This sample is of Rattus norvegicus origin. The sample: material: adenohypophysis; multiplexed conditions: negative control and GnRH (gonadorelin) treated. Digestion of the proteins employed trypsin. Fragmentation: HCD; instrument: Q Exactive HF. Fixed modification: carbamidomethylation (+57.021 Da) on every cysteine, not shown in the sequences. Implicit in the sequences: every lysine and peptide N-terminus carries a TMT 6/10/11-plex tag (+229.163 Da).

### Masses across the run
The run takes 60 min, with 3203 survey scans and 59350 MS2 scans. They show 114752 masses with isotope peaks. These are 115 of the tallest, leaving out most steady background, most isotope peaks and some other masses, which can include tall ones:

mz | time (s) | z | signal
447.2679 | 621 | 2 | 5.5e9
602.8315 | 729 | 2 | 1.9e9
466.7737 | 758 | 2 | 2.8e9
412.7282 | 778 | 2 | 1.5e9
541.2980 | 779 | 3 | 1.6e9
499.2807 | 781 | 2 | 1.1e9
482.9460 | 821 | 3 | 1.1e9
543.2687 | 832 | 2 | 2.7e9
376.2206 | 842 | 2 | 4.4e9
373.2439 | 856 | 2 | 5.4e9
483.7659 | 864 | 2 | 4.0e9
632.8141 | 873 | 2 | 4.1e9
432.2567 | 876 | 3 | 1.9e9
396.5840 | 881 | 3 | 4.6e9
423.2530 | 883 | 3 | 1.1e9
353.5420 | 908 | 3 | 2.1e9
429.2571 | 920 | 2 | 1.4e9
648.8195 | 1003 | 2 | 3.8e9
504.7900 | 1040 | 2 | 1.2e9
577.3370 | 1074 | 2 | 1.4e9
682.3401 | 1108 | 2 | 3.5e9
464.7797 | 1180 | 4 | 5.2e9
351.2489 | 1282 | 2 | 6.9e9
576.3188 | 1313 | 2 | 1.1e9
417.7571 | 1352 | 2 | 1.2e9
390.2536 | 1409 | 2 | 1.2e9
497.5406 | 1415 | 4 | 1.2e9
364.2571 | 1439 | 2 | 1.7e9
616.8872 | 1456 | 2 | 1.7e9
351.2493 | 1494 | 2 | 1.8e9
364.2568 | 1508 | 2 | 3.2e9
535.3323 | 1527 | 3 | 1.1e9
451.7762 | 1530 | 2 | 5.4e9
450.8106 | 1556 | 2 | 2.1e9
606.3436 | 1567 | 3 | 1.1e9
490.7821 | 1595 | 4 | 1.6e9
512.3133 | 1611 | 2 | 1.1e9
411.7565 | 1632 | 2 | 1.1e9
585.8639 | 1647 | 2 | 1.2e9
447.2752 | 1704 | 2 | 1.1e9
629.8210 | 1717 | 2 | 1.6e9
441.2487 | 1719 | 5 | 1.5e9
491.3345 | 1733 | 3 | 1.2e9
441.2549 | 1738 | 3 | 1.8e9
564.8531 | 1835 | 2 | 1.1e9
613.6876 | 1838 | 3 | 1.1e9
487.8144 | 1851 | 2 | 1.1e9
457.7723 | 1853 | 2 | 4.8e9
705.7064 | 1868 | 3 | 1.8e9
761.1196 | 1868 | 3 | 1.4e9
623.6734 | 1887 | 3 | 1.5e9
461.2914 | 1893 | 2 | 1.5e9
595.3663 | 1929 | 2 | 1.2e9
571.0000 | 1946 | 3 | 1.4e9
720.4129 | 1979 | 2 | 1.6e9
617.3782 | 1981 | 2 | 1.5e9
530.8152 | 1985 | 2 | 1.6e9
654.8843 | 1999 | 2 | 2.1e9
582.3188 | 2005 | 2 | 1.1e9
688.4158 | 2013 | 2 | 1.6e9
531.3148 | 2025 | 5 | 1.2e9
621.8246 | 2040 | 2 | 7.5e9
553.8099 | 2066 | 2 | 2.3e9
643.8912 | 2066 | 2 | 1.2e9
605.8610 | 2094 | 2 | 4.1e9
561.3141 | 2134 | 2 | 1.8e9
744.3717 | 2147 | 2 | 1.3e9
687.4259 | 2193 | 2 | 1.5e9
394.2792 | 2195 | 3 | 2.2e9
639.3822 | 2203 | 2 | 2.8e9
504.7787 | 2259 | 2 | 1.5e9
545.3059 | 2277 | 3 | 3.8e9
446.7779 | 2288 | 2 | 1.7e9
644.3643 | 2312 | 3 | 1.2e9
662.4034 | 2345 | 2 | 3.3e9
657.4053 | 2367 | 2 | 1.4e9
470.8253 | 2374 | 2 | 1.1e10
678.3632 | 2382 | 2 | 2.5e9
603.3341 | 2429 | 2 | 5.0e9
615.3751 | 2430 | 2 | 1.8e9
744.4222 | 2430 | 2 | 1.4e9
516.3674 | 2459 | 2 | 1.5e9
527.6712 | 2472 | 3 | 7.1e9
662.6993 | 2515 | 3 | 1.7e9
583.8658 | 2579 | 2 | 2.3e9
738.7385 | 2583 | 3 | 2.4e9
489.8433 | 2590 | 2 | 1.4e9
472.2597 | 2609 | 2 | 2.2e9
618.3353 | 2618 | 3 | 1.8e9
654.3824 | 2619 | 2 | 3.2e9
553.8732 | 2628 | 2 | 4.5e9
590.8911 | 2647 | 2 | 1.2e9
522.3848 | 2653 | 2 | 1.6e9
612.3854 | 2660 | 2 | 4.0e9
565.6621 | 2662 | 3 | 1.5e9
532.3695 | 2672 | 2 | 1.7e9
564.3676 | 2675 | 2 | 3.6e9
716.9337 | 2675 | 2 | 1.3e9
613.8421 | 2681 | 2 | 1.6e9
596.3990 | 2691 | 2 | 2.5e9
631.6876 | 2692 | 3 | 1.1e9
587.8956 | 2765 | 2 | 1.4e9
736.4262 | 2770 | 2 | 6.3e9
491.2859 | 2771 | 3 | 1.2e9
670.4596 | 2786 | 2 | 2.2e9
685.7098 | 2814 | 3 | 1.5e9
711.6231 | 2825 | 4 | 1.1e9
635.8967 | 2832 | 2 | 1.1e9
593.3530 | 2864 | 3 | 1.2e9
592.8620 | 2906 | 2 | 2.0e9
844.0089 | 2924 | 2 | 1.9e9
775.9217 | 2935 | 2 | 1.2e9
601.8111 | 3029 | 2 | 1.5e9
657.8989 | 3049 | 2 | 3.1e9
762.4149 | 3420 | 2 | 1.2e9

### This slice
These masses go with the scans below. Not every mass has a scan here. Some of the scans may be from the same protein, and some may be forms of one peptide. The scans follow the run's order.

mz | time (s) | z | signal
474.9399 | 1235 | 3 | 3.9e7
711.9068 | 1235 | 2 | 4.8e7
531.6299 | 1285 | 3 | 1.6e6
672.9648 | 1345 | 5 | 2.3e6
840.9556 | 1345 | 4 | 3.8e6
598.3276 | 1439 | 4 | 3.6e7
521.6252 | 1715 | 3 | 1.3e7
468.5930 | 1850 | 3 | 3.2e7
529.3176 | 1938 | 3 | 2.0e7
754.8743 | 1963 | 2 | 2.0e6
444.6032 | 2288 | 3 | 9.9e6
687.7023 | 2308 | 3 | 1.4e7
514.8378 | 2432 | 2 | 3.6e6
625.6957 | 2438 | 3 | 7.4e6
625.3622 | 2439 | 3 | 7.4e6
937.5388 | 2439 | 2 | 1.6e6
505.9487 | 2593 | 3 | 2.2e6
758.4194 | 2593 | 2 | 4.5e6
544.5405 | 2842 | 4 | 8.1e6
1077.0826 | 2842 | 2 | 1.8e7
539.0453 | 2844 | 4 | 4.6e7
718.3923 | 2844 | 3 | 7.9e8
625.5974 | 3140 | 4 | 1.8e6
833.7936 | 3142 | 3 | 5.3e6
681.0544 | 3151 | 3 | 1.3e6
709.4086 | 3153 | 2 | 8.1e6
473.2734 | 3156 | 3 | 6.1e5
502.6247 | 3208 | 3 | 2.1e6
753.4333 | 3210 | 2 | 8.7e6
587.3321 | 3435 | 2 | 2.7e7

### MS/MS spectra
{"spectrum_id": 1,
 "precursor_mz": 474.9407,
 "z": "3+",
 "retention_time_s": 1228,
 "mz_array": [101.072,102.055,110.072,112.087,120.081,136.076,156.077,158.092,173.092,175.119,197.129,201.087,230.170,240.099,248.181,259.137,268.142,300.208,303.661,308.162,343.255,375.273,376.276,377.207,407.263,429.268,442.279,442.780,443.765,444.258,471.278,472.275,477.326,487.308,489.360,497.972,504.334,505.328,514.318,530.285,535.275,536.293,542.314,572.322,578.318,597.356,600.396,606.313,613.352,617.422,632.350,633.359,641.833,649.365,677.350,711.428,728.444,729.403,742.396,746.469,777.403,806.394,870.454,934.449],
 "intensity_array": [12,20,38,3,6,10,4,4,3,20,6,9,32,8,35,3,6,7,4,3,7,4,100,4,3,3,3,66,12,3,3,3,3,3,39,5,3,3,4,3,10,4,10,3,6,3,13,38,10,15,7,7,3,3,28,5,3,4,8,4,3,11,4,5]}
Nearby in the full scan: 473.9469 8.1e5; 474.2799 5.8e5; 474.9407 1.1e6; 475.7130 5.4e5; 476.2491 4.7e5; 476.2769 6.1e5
Match: M(+15.99)TGAAEQIK - confident
From: Translationally-controlled tumor protein (Tpt1, P63029)
Peak identities: 376.28 = y1 | 489.36 = y2 | 606.31 = b4 | 230.17 = intact tag | 677.35 = b5 | 102.06 = E immonium | 617.42 = y3 | 600.40 = y3-NH3 | 101.07 = Q immonium | 806.39 = b6 | 613.35 = b5-CH4SO | 535.28 = b3 | 542.31 = b4-CH4SO | 742.40 = b6-CH4SO | 578.32 = a4 | 934.45 = b7 | 746.47 = y4 | 870.45 = b7-CH4SO | 377.21 = b1 | 471.28 = b3-CH4SO

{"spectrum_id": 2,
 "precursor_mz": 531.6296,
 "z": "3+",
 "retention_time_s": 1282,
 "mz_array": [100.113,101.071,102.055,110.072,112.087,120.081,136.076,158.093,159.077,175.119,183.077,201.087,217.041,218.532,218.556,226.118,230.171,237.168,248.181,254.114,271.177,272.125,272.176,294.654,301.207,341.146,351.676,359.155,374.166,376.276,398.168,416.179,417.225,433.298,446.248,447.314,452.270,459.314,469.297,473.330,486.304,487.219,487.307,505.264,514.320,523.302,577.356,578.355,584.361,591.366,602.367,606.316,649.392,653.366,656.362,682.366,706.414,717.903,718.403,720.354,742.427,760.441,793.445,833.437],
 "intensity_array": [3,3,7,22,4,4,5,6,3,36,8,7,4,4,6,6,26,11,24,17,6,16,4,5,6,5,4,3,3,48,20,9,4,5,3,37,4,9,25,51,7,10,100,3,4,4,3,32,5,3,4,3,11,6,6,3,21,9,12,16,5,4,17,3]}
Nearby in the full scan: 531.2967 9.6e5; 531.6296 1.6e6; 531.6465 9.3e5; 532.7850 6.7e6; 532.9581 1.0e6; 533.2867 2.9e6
Match: M(+15.99)QTNLGTEPK - confident
From: DNA repair protein XRCC4 (Xrcc4, A0A8I5Y5Z6)
Peak identities: 473.33 = y2 | 376.28 = y1 | 230.17 = intact tag | 720.35 = b4 | 237.17 = y2 2+ | 102.06 = E immonium | 656.36 = b4-CH4SO | 742.43 = y5-H2O | 584.36 = y3-H2O | 760.44 = y5 | 602.37 = y3 | 606.32 = b3 | 505.26 = b2 | 101.07 = Q immonium | 833.44 = b5

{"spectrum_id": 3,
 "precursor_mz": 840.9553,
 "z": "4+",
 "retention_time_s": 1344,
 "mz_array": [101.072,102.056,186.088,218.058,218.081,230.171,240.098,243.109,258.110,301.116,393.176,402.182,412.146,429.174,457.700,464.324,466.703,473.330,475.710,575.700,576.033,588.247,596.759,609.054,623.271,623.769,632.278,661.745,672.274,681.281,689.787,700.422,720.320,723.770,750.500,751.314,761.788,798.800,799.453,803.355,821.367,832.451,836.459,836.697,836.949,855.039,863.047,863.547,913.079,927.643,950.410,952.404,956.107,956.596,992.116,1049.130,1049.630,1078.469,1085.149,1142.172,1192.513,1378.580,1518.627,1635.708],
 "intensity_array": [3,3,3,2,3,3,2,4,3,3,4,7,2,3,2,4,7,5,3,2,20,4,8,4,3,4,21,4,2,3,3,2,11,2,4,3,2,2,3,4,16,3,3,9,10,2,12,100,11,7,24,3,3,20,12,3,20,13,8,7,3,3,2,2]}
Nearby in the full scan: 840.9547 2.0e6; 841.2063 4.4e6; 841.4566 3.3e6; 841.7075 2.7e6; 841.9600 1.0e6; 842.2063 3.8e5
Match: EGGCSTEQNADASVPENTKPKPK - confident
From: Jouberin (Ahi1, Q6DTM3)
Peak identities: 863.55 = y9 2+ | 950.41 = b7 | 576.03 = y9 3+ | 1049.63 = y13 2+ | 956.60 = y11 2+ | 821.37 = b6 | 1078.47 = b8 | 992.12 = y12 2+ | 913.08 = y10 2+ | 720.32 = b5 | 836.95 = precursor-NH3 4+ M+1 | 836.70 = precursor-NH3 4+ | 1085.15 = y14 2+ | 927.64 = y4 | 1142.17 = y15 2+ | 473.33 = y2 | 464.32 = y4 2+ | 750.50 = y7 2+ | 243.11 = QN internal | 803.36 = b6-H2O | 661.75 = y12 3+ | 609.05 = y10 3+ | 799.45 = PENTK internal | 186.09 = NA internal | 230.17 = intact tag | 429.17 = QNAD internal | 102.06 = E immonium | 301.12 = NAD internal | 258.11 = EQ internal | 101.07 = Q immonium | 1192.51 = b9 | 836.46 = precursor-H2O 4+ | 1378.58 = b11 | 761.79 = y15 3+ | 1518.63 = b13-H2O | 240.10 = EQ-H2O internal | 723.77 = y14 3+ | 218.06 = GC internal | 1635.71 = b14 | 855.04 = y9-NH3 2+

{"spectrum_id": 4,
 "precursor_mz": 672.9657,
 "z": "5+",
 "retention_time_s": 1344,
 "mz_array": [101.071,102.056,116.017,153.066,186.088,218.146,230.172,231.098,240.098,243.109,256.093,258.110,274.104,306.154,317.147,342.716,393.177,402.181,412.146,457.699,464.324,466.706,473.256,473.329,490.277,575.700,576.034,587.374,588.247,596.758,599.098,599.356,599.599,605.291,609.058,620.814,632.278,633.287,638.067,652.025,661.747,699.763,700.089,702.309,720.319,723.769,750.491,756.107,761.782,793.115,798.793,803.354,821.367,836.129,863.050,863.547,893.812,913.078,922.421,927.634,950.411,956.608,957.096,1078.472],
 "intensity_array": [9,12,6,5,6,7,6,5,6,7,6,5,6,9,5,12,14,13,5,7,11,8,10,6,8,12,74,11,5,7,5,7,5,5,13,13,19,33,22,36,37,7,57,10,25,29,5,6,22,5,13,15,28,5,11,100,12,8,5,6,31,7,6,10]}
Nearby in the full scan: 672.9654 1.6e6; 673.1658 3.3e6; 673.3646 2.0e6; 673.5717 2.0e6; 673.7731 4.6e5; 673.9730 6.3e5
Same neutral mass as scan 3, in a different charge state and at about the same time. Shared peaks include that scan's y4 2+, y9 2+, y9 3+, y10 2+, y10 3+, y12 3+, y14 3+ and y15 3+.
Match: EGGCSTEQNADASVPENTKPKPK - confident
From: Jouberin (Ahi1, Q6DTM3)
Peak identities: 863.55 = y9 2+ | 576.03 = y9 3+ | 700.09 = y13 3+ | 661.75 = y12 3+ | 633.29 = b4 | 950.41 = b7 | 723.77 = y14 3+ | 821.37 = b6 | 720.32 = b5 | 638.07 = y11 3+ | 761.78 = y15 3+ | 803.35 = b6-H2O | 609.06 = y10 3+ | 102.06 = E immonium | 464.32 = y4 2+ | 702.31 = b5-H2O | 473.26 = b3 | 1078.47 = b8 | 101.07 = Q immonium | 913.08 = y10 2+ | 243.11 = QN internal | 186.09 = NA internal | 240.10 = EQ-H2O internal | 927.63 = y4 | 230.17 = intact tag | 256.09 = DAS-H2O internal | 473.33 = y2 | 274.10 = DAS internal | 258.11 = EQ internal | 922.42 = a7 | 605.29 = a4 | 231.10 = TE internal

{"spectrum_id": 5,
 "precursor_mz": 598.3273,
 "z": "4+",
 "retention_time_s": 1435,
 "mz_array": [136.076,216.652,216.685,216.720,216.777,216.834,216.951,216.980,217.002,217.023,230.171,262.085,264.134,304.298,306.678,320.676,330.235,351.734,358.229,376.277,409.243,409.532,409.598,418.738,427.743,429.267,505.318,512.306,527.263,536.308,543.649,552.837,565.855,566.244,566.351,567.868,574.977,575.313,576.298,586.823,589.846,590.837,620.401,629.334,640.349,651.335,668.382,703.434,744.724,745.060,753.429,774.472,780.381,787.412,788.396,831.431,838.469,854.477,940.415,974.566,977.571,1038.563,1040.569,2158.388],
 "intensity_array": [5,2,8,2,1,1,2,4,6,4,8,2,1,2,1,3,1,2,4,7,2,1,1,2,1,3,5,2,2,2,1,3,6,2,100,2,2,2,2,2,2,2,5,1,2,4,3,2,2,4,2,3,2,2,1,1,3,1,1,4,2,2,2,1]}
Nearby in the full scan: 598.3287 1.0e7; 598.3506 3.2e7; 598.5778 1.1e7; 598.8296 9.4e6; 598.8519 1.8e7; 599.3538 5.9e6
Match: KDDSERPVSSYYEK - likely
From: Jouberin (Ahi1, Q6DTM3), if the peptide is right
Peak identities: 230.17 = intact tag | 376.28 = y1 | 136.08 = Y immonium | 505.32 = y2 | 668.38 = y3 | 787.41 = y11 2+ | 575.31 = b11 3+ M+1 | 409.24 = b3 2+ | 351.73 = b2 2+ | 586.82 = b6-NH3 2+ | 574.98 = b11 3+ | 629.33 = b12 3+ | 831.43 = y4
Likely interfering peptide: HCLLTCEDCK, charge 3, m/z 598.63; its peaks: 527.26 = b2 | 536.31 = y2 | 640.35 = b3 | 651.34 = y3 | 753.43 = b4 | 780.38 = y4 | 854.48 = b5 | 940.42 = y5

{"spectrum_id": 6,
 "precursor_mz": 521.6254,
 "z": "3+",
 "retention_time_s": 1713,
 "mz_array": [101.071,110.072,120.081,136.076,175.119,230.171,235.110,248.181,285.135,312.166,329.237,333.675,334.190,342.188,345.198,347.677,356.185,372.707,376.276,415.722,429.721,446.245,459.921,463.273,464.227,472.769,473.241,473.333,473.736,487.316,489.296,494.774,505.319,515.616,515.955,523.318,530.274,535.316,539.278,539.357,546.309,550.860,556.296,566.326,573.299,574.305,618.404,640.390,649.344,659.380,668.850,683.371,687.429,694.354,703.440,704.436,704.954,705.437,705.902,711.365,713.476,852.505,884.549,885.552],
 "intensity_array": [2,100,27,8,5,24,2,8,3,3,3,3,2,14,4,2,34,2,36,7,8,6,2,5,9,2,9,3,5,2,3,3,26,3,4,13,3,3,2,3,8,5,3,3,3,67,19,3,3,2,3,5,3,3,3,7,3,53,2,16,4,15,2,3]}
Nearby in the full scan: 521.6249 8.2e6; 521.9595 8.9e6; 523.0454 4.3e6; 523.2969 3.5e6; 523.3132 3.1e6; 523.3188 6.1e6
Match: DTQHFSLEK - confident
From: DNA repair protein XRCC4 (Xrcc4, A0A8I5Y5Z6)
Peak identities: 110.07 = H immonium | 574.31 = b3 | 705.44 = y4 | 376.28 = y1 | 356.19 = b4 2+ | 120.08 = F immonium | 505.32 = y2 | 230.17 = intact tag | 618.40 = y3 | 711.37 = b4 | 852.51 = y5 | 464.23 = b6-H2O 2+ | 429.72 = b5 2+ | 546.31 = a3 | 446.25 = b2 | 683.37 = a4 | 345.20 = b1 | 515.96 = precursor-NH3 3+ | 515.62 = precursor-H2O 3+ | 556.30 = b3-H2O | 687.43 = y4-H2O | 285.14 = HF internal | 235.11 = FS internal | 101.07 = Q immonium

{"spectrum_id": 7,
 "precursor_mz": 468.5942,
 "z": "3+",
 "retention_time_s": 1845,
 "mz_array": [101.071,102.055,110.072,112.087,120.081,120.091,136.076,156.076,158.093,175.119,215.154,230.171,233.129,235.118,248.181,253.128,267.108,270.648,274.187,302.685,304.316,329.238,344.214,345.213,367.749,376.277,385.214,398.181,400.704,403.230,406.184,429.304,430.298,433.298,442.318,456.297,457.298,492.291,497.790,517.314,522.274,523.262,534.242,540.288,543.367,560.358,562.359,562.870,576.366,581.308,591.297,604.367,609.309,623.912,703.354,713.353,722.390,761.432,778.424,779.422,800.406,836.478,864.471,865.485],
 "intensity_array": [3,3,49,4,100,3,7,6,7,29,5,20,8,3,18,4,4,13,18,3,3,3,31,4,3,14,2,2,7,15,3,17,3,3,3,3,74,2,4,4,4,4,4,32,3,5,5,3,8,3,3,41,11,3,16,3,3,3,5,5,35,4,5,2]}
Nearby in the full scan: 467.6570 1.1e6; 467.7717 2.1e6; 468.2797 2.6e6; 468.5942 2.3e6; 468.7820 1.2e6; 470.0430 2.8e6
Match: NIFPYHEVR - confident
From: Glycogen debranching enzyme (Agl, A6HVA9)
Peak identities: 120.08 = F immonium | 457.30 = b2 | 110.07 = H immonium | 604.37 = b3 | 800.41 = y6 | 540.29 = y4 | 344.21 = b1 | 175.12 = y1 | 230.17 = intact tag | 274.19 = y2 | 429.30 = a2 | 703.35 = y5 | 403.23 = y3 | 270.65 = y4 2+ | 576.37 = a3 | 136.08 = Y immonium | 400.70 = y6 2+ | 158.09 = y1-NH3 | 522.27 = y4-H2O | 112.09 = R-NH3 immonium | 523.26 = y4-NH3 | 267.11 = HE internal | 102.06 = E immonium | 398.18 = PYH internal

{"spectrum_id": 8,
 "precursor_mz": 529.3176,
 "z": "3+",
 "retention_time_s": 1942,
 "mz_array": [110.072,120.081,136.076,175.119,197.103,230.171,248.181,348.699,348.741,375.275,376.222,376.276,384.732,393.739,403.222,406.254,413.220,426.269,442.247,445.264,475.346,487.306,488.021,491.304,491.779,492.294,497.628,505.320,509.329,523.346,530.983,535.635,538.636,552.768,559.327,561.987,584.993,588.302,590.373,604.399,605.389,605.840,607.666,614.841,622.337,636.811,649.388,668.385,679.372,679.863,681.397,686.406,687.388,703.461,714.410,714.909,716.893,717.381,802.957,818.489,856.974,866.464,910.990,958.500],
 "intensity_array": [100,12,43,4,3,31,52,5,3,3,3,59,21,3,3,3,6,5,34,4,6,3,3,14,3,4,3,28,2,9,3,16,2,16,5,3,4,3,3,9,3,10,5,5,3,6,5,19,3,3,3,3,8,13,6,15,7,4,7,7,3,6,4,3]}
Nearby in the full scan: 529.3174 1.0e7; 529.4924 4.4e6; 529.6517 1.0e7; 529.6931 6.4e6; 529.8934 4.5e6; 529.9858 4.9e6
Match: GRPLDDVIDK - confident
From: Ecm29 proteasome adaptor and scaffold (Ecpas, A0A8I6A123)
Peak identities: 376.28 = y1 | 442.25 = b6 2+ | 230.17 = intact tag | 384.73 = b5 2+ | 491.30 = y2 | 703.46 = y4 | 605.84 = b9 2+ | 818.49 = y5 | 866.46 = b6-NH3 | 426.27 = b2-NH3 | 491.78 = b7 2+ | 376.22 = b5-NH3 2+

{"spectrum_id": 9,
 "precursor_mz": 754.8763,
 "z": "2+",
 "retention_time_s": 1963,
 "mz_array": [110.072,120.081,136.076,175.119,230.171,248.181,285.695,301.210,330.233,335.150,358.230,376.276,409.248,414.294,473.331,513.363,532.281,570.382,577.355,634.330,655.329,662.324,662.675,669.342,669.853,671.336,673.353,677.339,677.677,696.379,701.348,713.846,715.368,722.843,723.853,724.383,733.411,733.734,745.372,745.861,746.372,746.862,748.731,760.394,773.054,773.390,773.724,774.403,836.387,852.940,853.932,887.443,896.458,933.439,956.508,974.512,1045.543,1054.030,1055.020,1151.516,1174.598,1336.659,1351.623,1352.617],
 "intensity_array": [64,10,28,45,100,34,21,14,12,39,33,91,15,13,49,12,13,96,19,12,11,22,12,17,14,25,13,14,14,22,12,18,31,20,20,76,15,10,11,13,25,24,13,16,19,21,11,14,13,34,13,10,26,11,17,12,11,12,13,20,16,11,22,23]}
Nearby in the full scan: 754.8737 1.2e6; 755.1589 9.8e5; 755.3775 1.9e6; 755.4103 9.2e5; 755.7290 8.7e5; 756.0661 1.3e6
Match: QWESLTAECR - confident
From: Ecm29 proteasome adaptor and scaffold (Ecpas, A0A8I6A123)
Peak identities: 230.17 = intact tag | 175.12 = y1 | 335.15 = y2 | 358.23 = b1 | 1151.52 = y9 | 956.51 = b6-H2O | 1174.60 = b8 | 760.39 = b4 | 673.35 = b3 | 745.86 = precursor-H2O 2+ | 836.39 = y7 | 330.23 = a1 | 974.51 = b6 | 1045.54 = b7

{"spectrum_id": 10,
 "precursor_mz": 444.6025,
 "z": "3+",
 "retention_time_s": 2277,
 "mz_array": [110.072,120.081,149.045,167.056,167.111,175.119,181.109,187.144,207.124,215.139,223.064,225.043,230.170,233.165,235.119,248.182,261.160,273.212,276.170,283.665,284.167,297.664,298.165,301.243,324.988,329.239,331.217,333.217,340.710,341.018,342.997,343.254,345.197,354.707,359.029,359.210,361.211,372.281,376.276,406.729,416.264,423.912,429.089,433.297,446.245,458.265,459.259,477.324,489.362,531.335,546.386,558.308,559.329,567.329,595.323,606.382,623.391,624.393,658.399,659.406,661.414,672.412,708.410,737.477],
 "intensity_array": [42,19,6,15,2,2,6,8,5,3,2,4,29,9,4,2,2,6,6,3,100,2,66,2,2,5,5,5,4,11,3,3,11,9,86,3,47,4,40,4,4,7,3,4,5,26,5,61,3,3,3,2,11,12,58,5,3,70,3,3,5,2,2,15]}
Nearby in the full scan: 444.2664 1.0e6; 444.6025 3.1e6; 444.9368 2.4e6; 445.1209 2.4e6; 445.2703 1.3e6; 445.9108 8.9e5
Match: MPHLFTK - confident
From: Ecm29 proteasome adaptor and scaffold (Ecpas, A0A8I6A123)
Peak identities: 624.39 = y3 | 298.17 = b3 2+ | 477.32 = y2 | 595.32 = b3 | 361.21 = b1 | 110.07 = H immonium | 376.28 = y1 | 230.17 = intact tag | 458.27 = b2 | 120.08 = F immonium | 737.48 = y4 | 567.33 = a3 | 354.71 = b4 2+ | 233.17 = LF-CO internal | 207.12 = PH-CO internal | 606.38 = y3-H2O | 333.22 = a1 | 235.12 = PH internal | 708.41 = b4 | 261.16 = LF internal

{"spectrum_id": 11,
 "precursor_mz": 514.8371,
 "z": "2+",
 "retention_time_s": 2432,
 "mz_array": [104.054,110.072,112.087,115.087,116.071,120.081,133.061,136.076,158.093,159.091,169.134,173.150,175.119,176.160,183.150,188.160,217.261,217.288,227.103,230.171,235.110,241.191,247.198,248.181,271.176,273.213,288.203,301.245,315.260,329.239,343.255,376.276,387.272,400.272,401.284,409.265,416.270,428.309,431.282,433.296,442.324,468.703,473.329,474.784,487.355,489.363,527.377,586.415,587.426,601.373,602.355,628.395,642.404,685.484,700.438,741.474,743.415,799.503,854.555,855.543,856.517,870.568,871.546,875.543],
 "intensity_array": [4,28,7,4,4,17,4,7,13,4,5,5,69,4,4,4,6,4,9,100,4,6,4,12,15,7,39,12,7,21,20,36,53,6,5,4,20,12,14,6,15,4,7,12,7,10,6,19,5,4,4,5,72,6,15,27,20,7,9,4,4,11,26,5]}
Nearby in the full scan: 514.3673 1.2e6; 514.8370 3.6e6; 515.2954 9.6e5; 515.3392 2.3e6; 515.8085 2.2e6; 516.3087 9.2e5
Match: VVVDVLR - confident
From: Amyloid protein-binding protein 2 (Appbp2, A5HK05)
Peak identities: 230.17 = intact tag | 642.40 = b4 | 175.12 = y1 | 387.27 = y3 | 288.20 = y2 | 741.47 = b5 | 329.24 = b1 | 700.44 = y6 | 271.18 = y2-NH3 | 158.09 = y1-NH3 | 428.31 = b2 | 301.25 = a1 | 854.56 = b6 | 112.09 = R-NH3 immonium | 527.38 = b3 | 601.37 = y5

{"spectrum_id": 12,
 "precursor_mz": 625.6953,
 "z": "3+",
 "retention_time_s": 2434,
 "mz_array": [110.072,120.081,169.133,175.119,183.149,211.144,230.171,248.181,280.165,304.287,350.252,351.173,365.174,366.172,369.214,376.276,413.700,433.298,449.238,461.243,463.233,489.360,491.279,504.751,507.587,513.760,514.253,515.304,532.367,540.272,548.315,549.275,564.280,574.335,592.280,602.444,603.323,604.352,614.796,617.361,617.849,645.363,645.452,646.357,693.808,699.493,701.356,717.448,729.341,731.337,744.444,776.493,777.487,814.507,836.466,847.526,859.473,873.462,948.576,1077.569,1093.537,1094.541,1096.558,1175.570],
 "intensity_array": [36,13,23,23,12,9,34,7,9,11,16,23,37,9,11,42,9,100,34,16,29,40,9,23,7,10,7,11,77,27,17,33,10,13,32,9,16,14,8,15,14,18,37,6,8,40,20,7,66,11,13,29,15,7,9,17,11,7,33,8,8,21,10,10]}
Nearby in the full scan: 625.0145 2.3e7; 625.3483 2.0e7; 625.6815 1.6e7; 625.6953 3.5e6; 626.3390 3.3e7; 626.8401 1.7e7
Match: SGSLAVDNSDPILK isolated at M+1 - confident
From: Glycogen debranching enzyme (Agl, A6HVA9)
Peak identities: 376.28 = y1 | 489.36 = y2 | 699.49 = y4 | 230.17 = intact tag | 350.25 = y4 2+ | 744.44 = b6 | 574.34 = b4 | 859.47 = b7 | 1175.57 = b10 | 602.44 = y3

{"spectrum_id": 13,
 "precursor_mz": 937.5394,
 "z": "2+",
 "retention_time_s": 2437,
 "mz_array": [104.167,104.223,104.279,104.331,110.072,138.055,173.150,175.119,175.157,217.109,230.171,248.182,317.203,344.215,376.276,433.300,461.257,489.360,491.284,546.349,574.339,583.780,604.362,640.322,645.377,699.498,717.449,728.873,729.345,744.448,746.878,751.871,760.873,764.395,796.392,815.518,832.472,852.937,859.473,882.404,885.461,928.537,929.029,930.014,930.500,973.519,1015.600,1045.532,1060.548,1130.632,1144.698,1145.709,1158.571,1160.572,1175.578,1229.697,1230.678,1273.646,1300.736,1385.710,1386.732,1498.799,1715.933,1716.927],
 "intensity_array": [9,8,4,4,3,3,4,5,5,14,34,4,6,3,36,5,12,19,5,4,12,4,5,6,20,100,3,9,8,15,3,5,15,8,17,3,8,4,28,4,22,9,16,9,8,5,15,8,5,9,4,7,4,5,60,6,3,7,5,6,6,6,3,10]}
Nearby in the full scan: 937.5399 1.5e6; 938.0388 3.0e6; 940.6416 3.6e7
Match: SGSLAVDNSDPILK - confident
From: Glycogen debranching enzyme (Agl, A6HVA9)
Peak identities: 699.50 = y4 | 1175.58 = b10 | 376.28 = y1 | 230.17 = intact tag | 859.47 = b7 | 645.38 = b5 | 489.36 = y2 | 929.03 = precursor-NH3 2+ | 744.45 = b6 | 1015.60 = y7 | 574.34 = b4 | 461.26 = b3 | 928.54 = precursor-H2O 2+ | 1130.63 = y8 | 317.20 = b1 | 1385.71 = b12 | 1498.80 = b13 | 1229.70 = y9 | 1300.74 = y10 | 1060.55 = b9 | 973.52 = b8 | 546.35 = a4

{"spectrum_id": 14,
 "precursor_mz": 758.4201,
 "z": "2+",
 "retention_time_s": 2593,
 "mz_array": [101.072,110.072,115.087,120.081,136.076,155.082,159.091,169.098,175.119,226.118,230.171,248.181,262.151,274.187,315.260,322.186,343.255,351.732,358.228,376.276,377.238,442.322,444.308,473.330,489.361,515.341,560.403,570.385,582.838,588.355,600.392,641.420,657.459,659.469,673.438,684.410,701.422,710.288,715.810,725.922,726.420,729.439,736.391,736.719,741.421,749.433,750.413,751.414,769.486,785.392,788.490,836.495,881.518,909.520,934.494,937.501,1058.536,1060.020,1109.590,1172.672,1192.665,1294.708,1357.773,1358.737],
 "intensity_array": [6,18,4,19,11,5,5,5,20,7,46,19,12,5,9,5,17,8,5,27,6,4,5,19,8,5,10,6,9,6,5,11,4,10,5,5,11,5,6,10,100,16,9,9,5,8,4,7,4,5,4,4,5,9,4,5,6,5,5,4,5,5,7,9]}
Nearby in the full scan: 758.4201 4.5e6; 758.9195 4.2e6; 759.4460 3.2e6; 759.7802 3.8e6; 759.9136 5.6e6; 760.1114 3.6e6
Match: LTAWYM(+15.99)EK - probable
From: Ecm29 proteasome adaptor and scaffold (Ecpas, A0A8I6A123)
Peak identities: 726.42 = precursor-CH4SO 2+ | 230.17 = intact tag | 376.28 = y1 | 343.26 = b1 | 701.42 = b4 | 136.08 = Y immonium | 315.26 = a1 | 588.36 = y3-CH4SO | 159.09 = W immonium | 937.50 = y5-CH4SO | 515.34 = b3 | 1109.59 = y7-CH4SO | 444.31 = b2

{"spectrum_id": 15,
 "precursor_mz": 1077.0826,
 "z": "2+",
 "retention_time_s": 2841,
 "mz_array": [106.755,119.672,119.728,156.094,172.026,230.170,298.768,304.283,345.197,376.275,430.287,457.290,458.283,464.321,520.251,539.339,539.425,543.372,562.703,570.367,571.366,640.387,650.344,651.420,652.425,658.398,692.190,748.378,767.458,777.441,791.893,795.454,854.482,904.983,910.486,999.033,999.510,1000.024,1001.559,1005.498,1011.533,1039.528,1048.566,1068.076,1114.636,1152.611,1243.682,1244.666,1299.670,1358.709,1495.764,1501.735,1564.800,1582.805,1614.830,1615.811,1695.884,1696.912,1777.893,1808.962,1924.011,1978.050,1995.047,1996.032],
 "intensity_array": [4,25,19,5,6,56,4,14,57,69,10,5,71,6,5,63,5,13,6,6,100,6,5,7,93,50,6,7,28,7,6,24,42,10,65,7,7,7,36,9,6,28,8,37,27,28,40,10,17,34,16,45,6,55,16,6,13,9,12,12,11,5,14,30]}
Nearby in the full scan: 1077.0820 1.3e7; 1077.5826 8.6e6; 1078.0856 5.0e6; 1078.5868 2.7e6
Match: DLISHDELFSDIYK - confident
From: Translationally-controlled tumor protein (Tpt1, P63029)
Peak identities: 571.37 = b3 | 652.43 = y3 | 458.28 = b2 | 376.28 = y1 | 910.49 = b6 | 539.34 = y2 | 345.20 = b1 | 230.17 = intact tag | 1582.81 = y11 | 658.40 = b4 | 1501.74 = b11 | 854.48 = y5 | 1243.68 = y8 | 1068.08 = precursor-H2O 2+ | 1001.56 = y6 | 1358.71 = y9 | 767.46 = y4 | 1152.61 = b8 | 1039.53 = b7 | 1114.64 = y7 | 795.45 = b5 | 1299.67 = b9 | 1495.76 = y10 | 1614.83 = b12 | 1695.88 = y12 | 543.37 = a3 | 1777.89 = b13 | 1808.96 = y13 | 430.29 = a2 | 904.98 = y13 2+ | 748.38 = y10 2+ | 777.44 = b5-H2O | 1011.53 = a7 | 791.89 = y11 2+ | 640.39 = b4-H2O | 1564.80 = y11-H2O | 650.34 = b9 2+

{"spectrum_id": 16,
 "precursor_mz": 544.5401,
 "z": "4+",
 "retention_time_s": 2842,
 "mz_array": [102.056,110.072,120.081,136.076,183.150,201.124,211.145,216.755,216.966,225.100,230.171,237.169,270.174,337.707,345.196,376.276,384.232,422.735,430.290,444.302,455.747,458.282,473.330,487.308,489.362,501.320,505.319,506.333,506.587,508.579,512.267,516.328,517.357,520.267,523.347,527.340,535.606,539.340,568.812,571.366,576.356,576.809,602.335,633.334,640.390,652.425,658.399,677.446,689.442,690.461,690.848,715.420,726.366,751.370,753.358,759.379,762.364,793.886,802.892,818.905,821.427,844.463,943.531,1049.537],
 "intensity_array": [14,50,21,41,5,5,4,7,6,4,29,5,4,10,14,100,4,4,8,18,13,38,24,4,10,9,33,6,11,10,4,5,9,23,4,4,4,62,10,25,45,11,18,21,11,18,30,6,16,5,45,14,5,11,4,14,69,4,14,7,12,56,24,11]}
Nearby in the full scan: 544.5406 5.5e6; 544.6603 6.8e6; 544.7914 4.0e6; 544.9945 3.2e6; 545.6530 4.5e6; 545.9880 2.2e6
Match: unidentified

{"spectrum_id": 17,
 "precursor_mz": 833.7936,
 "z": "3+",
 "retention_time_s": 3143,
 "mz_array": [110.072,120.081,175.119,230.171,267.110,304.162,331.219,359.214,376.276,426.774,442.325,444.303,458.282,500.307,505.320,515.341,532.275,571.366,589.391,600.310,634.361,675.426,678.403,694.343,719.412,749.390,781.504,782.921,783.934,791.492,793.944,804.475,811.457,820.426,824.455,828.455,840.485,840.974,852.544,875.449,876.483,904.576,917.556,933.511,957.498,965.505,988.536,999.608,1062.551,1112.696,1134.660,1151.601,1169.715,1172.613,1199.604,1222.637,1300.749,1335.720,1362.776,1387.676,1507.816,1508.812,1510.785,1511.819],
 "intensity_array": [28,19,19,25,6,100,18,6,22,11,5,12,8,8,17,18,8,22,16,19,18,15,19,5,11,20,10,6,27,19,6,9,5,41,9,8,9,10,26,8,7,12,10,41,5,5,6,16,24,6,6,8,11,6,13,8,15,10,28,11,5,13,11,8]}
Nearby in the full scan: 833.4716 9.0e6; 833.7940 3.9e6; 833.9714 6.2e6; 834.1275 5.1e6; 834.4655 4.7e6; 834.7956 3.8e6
Match: EVLPLAFLGMHEIADEEK - confident
From: Ecm29 proteasome adaptor and scaffold (Ecpas, A0A8I6A123)
Peak identities: 820.43 = y5 | 933.51 = y6 | 110.07 = H immonium | 783.93 = b12 2+ | 852.54 = b6 | 230.17 = intact tag | 1062.55 = y7 | 571.37 = b3 | 376.28 = y1 | 749.39 = y4 | 600.31 = y8 2+ | 120.08 = F immonium | 634.36 = y3 | 331.22 = a1 | 505.32 = y2 | 999.61 = b7 | 1300.75 = b10 | 1199.60 = y8 | 1169.72 = b9 | 719.41 = b11 2+ | 1387.68 = y10 | 781.50 = b5 | 458.28 = b2 | 267.11 = HE internal | 1112.70 = b8 | 359.21 = b1 | 694.34 = y10 2+

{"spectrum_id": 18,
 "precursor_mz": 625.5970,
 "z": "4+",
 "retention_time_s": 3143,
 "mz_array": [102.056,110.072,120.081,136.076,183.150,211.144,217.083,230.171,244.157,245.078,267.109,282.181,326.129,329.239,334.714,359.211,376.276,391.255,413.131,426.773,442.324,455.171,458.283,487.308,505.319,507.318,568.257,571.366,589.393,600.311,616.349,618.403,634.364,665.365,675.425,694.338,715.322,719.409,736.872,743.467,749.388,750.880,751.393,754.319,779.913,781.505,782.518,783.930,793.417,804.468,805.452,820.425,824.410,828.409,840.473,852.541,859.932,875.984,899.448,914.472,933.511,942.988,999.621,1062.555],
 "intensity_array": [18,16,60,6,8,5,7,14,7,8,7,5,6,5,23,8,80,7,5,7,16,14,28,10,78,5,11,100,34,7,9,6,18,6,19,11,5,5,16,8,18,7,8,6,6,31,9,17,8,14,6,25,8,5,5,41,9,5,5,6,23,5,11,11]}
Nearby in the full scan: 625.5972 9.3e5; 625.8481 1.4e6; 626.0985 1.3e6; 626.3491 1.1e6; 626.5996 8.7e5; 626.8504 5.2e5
Same neutral mass as scan 17, in a different charge state and at about the same time. Recurring here: that scan's y2, y3, y4, y5, y6, y7, y8 2+ and y10 2+.
Match: EVLPLAFLGMHEIADEEK - confident
From: Ecm29 proteasome adaptor and scaffold (Ecpas, A0A8I6A123)
Peak identities: 571.37 = b3 | 376.28 = y1 | 505.32 = y2 | 120.08 = F immonium | 852.54 = b6 | 781.51 = b5 | 458.28 = b2 | 820.43 = y5 | 933.51 = y6 | 102.06 = E immonium | 749.39 = y4 | 634.36 = y3 | 783.93 = b12 2+ | 110.07 = H immonium | 455.17 = GMHE internal | 230.17 = intact tag | 1062.56 = y7 | 999.62 = b7 | 694.34 = y10 2+ | 487.31 = y2-H2O | 616.35 = y3-H2O | 859.93 = y13 2+ | 824.41 = y12 2+ | 245.08 = DE internal | 183.15 = LP-CO internal | 359.21 = b1 | 750.88 = y11 2+ | 217.08 = DE-CO internal | 244.16 = y2-H2O 2+ | 267.11 = HE internal | 600.31 = y8 2+ | 326.13 = GMH internal | 840.47 = b13 2+ | 719.41 = b11 2+ | 282.18 = PLA internal | 875.98 = b14 2+ | 211.14 = LP internal

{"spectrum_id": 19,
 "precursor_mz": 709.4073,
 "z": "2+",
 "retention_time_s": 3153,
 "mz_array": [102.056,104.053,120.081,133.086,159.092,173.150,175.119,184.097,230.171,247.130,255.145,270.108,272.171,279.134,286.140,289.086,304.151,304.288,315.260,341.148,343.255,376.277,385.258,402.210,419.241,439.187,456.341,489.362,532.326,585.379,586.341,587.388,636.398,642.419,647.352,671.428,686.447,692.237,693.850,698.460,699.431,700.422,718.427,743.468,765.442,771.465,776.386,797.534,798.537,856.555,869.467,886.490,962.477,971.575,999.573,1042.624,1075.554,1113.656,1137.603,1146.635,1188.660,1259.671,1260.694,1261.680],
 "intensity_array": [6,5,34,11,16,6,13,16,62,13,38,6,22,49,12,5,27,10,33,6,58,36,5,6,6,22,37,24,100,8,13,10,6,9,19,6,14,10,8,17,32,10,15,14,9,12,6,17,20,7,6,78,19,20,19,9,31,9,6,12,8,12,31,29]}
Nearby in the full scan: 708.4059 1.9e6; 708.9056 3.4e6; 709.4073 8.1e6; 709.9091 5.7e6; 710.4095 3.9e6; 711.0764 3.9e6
Match: IIWEDIFPR - confident
From: Glycogen debranching enzyme (Agl, A6HVA9)
Peak identities: 532.33 = y4 | 886.49 = b5 | 230.17 = intact tag | 343.26 = b1 | 255.15 = y2-NH3 | 456.34 = b2 | 120.08 = F immonium | 315.26 = a1 | 1075.55 = y8 | 272.17 = y2 | 971.58 = a6 | 962.48 = y7 | 999.57 = b6 | 647.35 = y5 | 159.09 = W immonium | 743.47 = a4 | 175.12 = y1 | 1146.64 = b7 | 771.47 = b4 | 642.42 = b3 | 419.24 = y3 | 102.06 = E immonium | 776.39 = y6 | 402.21 = y3-NH3

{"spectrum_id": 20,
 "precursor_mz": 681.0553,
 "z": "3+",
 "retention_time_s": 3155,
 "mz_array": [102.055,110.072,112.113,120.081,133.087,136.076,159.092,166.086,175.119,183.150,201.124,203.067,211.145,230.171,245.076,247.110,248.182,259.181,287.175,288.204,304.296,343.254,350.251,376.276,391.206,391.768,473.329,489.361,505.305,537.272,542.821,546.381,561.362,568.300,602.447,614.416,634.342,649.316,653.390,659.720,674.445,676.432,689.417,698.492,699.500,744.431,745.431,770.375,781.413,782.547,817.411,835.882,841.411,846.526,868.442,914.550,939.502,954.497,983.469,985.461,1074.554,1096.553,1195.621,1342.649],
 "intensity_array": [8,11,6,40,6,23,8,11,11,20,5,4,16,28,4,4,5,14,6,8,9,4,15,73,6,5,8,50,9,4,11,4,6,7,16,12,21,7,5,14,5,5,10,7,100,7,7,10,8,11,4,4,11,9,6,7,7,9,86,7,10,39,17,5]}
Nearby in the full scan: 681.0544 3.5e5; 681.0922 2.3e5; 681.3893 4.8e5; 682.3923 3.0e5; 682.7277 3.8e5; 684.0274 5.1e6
Match: FQEFSDIVM(+15.99)PLIK - confident
From: Ecm29 proteasome adaptor and scaffold (Ecpas, A0A8I6A123)
Peak identities: 699.50 = y4 | 983.47 = b6 | 376.28 = y1 | 489.36 = y2 | 120.08 = F immonium | 1096.55 = b7 | 230.17 = intact tag | 634.34 = b3 | 183.15 = PL-CO internal | 1195.62 = b8 | 211.15 = PL internal | 602.45 = y3 | 350.25 = y4 2+ | 659.72 = precursor-CH4SO 3+ | 846.53 = y5 | 505.31 = b2 | 781.41 = b4 | 102.06 = E immonium | 868.44 = b5 | 1342.65 = b9 | 247.11 = VM(+15.99) internal | 203.07 = SD internal

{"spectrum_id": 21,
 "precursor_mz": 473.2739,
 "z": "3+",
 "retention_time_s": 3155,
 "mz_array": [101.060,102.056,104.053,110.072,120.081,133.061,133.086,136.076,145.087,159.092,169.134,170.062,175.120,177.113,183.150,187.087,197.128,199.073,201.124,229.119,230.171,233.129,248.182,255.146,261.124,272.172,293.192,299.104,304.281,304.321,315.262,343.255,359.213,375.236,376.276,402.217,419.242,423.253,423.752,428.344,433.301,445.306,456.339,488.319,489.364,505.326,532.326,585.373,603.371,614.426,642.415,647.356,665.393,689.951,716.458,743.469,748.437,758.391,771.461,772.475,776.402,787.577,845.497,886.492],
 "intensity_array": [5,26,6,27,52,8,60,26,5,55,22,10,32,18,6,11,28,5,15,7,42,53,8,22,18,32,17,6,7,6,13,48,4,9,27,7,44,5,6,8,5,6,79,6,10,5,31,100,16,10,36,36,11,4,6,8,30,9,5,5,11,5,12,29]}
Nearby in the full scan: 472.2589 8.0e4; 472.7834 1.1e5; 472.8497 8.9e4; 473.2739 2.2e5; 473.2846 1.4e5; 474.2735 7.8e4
Same neutral mass as scan 19, at another charge and at about the same time. The peaks in common include scan 19's b4, b5, y1, y2, y3, y4, y5 and y6.
Match: IIWEDIFPR - confident
From: Glycogen debranching enzyme (Agl, A6HVA9)
Peak identities: 456.34 = b2 | 159.09 = W immonium | 120.08 = F immonium | 343.26 = b1 | 419.24 = y3 | 230.17 = intact tag | 647.36 = y5 | 642.42 = b3 | 272.17 = y2 | 175.12 = y1 | 532.33 = y4 | 886.49 = b5 | 102.06 = E immonium | 255.15 = y2-NH3 | 201.12 = DI-CO internal | 315.26 = a1 | 776.40 = y6 | 614.43 = a3 | 758.39 = y6-H2O | 428.34 = a2 | 743.47 = a4 | 229.12 = DI internal | 402.22 = y3-NH3 | 771.46 = b4

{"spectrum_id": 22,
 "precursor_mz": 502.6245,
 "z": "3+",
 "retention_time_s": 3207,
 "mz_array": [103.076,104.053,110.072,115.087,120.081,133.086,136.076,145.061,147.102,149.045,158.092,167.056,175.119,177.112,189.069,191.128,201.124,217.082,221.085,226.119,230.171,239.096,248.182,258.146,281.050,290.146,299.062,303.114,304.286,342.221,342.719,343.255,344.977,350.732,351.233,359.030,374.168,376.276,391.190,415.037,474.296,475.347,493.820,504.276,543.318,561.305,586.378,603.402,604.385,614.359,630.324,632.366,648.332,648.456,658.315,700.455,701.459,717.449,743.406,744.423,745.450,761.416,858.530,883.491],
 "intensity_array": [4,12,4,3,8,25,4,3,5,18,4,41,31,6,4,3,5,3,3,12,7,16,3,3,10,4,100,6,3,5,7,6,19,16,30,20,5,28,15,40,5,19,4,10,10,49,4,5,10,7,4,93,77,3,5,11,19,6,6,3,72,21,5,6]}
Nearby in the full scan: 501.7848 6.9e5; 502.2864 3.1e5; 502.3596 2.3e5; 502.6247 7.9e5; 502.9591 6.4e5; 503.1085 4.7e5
Match: LMSALLSGLTDR - confident
From: Ecm29 proteasome adaptor and scaffold (Ecpas, A0A8I6A123)
Peak identities: 632.37 = b4 | 648.33 = y6 | 745.45 = b5 | 561.31 = y5 | 175.12 = y1 | 761.42 = y7 | 391.19 = y3 | 104.05 = M immonium | 543.32 = b3-H2O | 504.28 = y4 | 230.17 = intact tag | 614.36 = b4-H2O | 343.26 = b1 | 743.41 = y7-H2O | 201.12 = LS internal | 474.30 = b2 | 858.53 = b6 | 374.17 = y3-NH3 | 158.09 = y1-NH3 | 630.32 = y6-H2O | 290.15 = y2 | 217.08 = TD internal | 258.15 = LSG internal | 145.06 = SG internal

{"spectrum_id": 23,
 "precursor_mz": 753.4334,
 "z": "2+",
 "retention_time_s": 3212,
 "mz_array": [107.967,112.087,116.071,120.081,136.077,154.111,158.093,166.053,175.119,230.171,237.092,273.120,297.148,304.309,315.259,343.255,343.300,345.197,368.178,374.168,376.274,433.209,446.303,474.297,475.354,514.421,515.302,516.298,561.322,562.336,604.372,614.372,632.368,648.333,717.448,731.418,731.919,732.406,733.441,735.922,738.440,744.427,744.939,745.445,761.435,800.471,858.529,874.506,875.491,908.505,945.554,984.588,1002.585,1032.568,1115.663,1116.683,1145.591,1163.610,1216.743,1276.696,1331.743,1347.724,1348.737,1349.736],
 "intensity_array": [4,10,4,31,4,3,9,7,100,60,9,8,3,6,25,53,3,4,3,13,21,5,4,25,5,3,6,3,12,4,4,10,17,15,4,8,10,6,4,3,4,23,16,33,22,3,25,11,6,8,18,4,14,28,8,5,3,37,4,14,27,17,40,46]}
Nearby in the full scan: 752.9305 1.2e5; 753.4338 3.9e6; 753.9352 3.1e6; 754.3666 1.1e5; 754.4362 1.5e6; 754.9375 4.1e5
The same neutral mass as scan 22, at another charge and at about the same time. Shared peaks include that scan's b1, b2, b4, b5, b6, y1 and y6.
Match: LMSALLSGLTDR - confident
From: Ecm29 proteasome adaptor and scaffold (Ecpas, A0A8I6A123)
Peak identities: 175.12 = y1 | 230.17 = intact tag | 343.26 = b1 | 1163.61 = y11 | 745.45 = b5 | 1032.57 = y10 | 1331.74 = b11 | 858.53 = b6 | 474.30 = b2 | 315.26 = a1 | 744.43 = precursor-H2O 2+ | 945.55 = b7 | 632.37 = b4 | 648.33 = y6 | 1002.59 = b8 | 374.17 = y3-NH3 | 561.32 = b3 | 874.51 = y8 | 112.09 = R-NH3 immonium | 158.09 = y1-NH3 | 273.12 = y2-NH3 | 1115.66 = b9 | 604.37 = a4 | 717.45 = a5 | 984.59 = b8-H2O | 446.30 = a2 | 1145.59 = y11-H2O

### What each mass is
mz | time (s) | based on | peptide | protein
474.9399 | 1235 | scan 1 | M(+15.99)TGAAEQIK | Tpt1
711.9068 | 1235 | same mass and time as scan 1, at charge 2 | M(+15.99)TGAAEQIK | Tpt1
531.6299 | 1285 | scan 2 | M(+15.99)QTNLGTEPK | Xrcc4
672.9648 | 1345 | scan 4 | EGGCSTEQNADASVPENTKPKPK | Ahi1
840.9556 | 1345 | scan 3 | EGGCSTEQNADASVPENTKPKPK | Ahi1
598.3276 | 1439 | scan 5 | KDDSERPVSSYYEK (uncertain) | Ahi1, if the peptide is right
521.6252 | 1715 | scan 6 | DTQHFSLEK | Xrcc4
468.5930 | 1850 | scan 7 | NIFPYHEVR | Agl
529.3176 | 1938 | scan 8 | GRPLDDVIDK | Ecpas
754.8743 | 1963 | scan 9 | QWESLTAECR | Ecpas
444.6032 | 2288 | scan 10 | MPHLFTK | Ecpas
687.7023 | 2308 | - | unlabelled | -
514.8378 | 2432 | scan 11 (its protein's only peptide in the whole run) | VVVDVLR | Appbp2 (rests on one peptide)
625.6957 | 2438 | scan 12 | SGSLAVDNSDPILK isolated at M+1 | Agl
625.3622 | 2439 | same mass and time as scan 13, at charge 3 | SGSLAVDNSDPILK | Agl
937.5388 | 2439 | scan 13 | SGSLAVDNSDPILK | Agl
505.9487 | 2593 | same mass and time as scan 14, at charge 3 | LTAWYM(+15.99)EK | Ecpas
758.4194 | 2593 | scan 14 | LTAWYM(+15.99)EK | Ecpas
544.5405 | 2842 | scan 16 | unlabelled | -
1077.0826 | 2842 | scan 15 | DLISHDELFSDIYK | Tpt1
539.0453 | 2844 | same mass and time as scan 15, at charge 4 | DLISHDELFSDIYK | Tpt1
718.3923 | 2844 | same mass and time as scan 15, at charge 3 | DLISHDELFSDIYK | Tpt1
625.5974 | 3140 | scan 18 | EVLPLAFLGMHEIADEEK | Ecpas
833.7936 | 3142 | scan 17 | EVLPLAFLGMHEIADEEK | Ecpas
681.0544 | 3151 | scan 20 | FQEFSDIVM(+15.99)PLIK | Ecpas
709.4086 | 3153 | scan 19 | IIWEDIFPR | Agl
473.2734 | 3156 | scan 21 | IIWEDIFPR | Agl
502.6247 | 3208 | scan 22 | LMSALLSGLTDR | Ecpas
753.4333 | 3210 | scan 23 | LMSALLSGLTDR | Ecpas
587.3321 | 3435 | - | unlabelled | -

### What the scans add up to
- Scans 1 and 15: 2 peptides of Translationally-controlled tumor protein (Tpt1, P63029). These scans cover residues 6-19 and 115-123 of its 172 residues.
- Scans 2 and 6: 2 peptides of DNA repair protein XRCC4 (Xrcc4, A0A8I5Y5Z6). These scans cover residues 110-118 and 286-295 of its 342 residues.
- Scans 7, 12, 13, 19 and 21: 3 peptides of Glycogen debranching enzyme (Agl, A6HVA9). These scans cover residues 287-295, 876-889 and 1304-1312 of its 1532 residues.
- Scans 8, 9, 10, 14, 17, 18, 20, 22 and 23: 7 peptides of Ecm29 proteasome adaptor and scaffold (Ecpas, A0A8I6A123). These scans cover residues 469-475, 1231-1240, 1440-1451, 1482-1489, 1519-1536, 1690-1702 and 1842-1851 of its 1884 residues.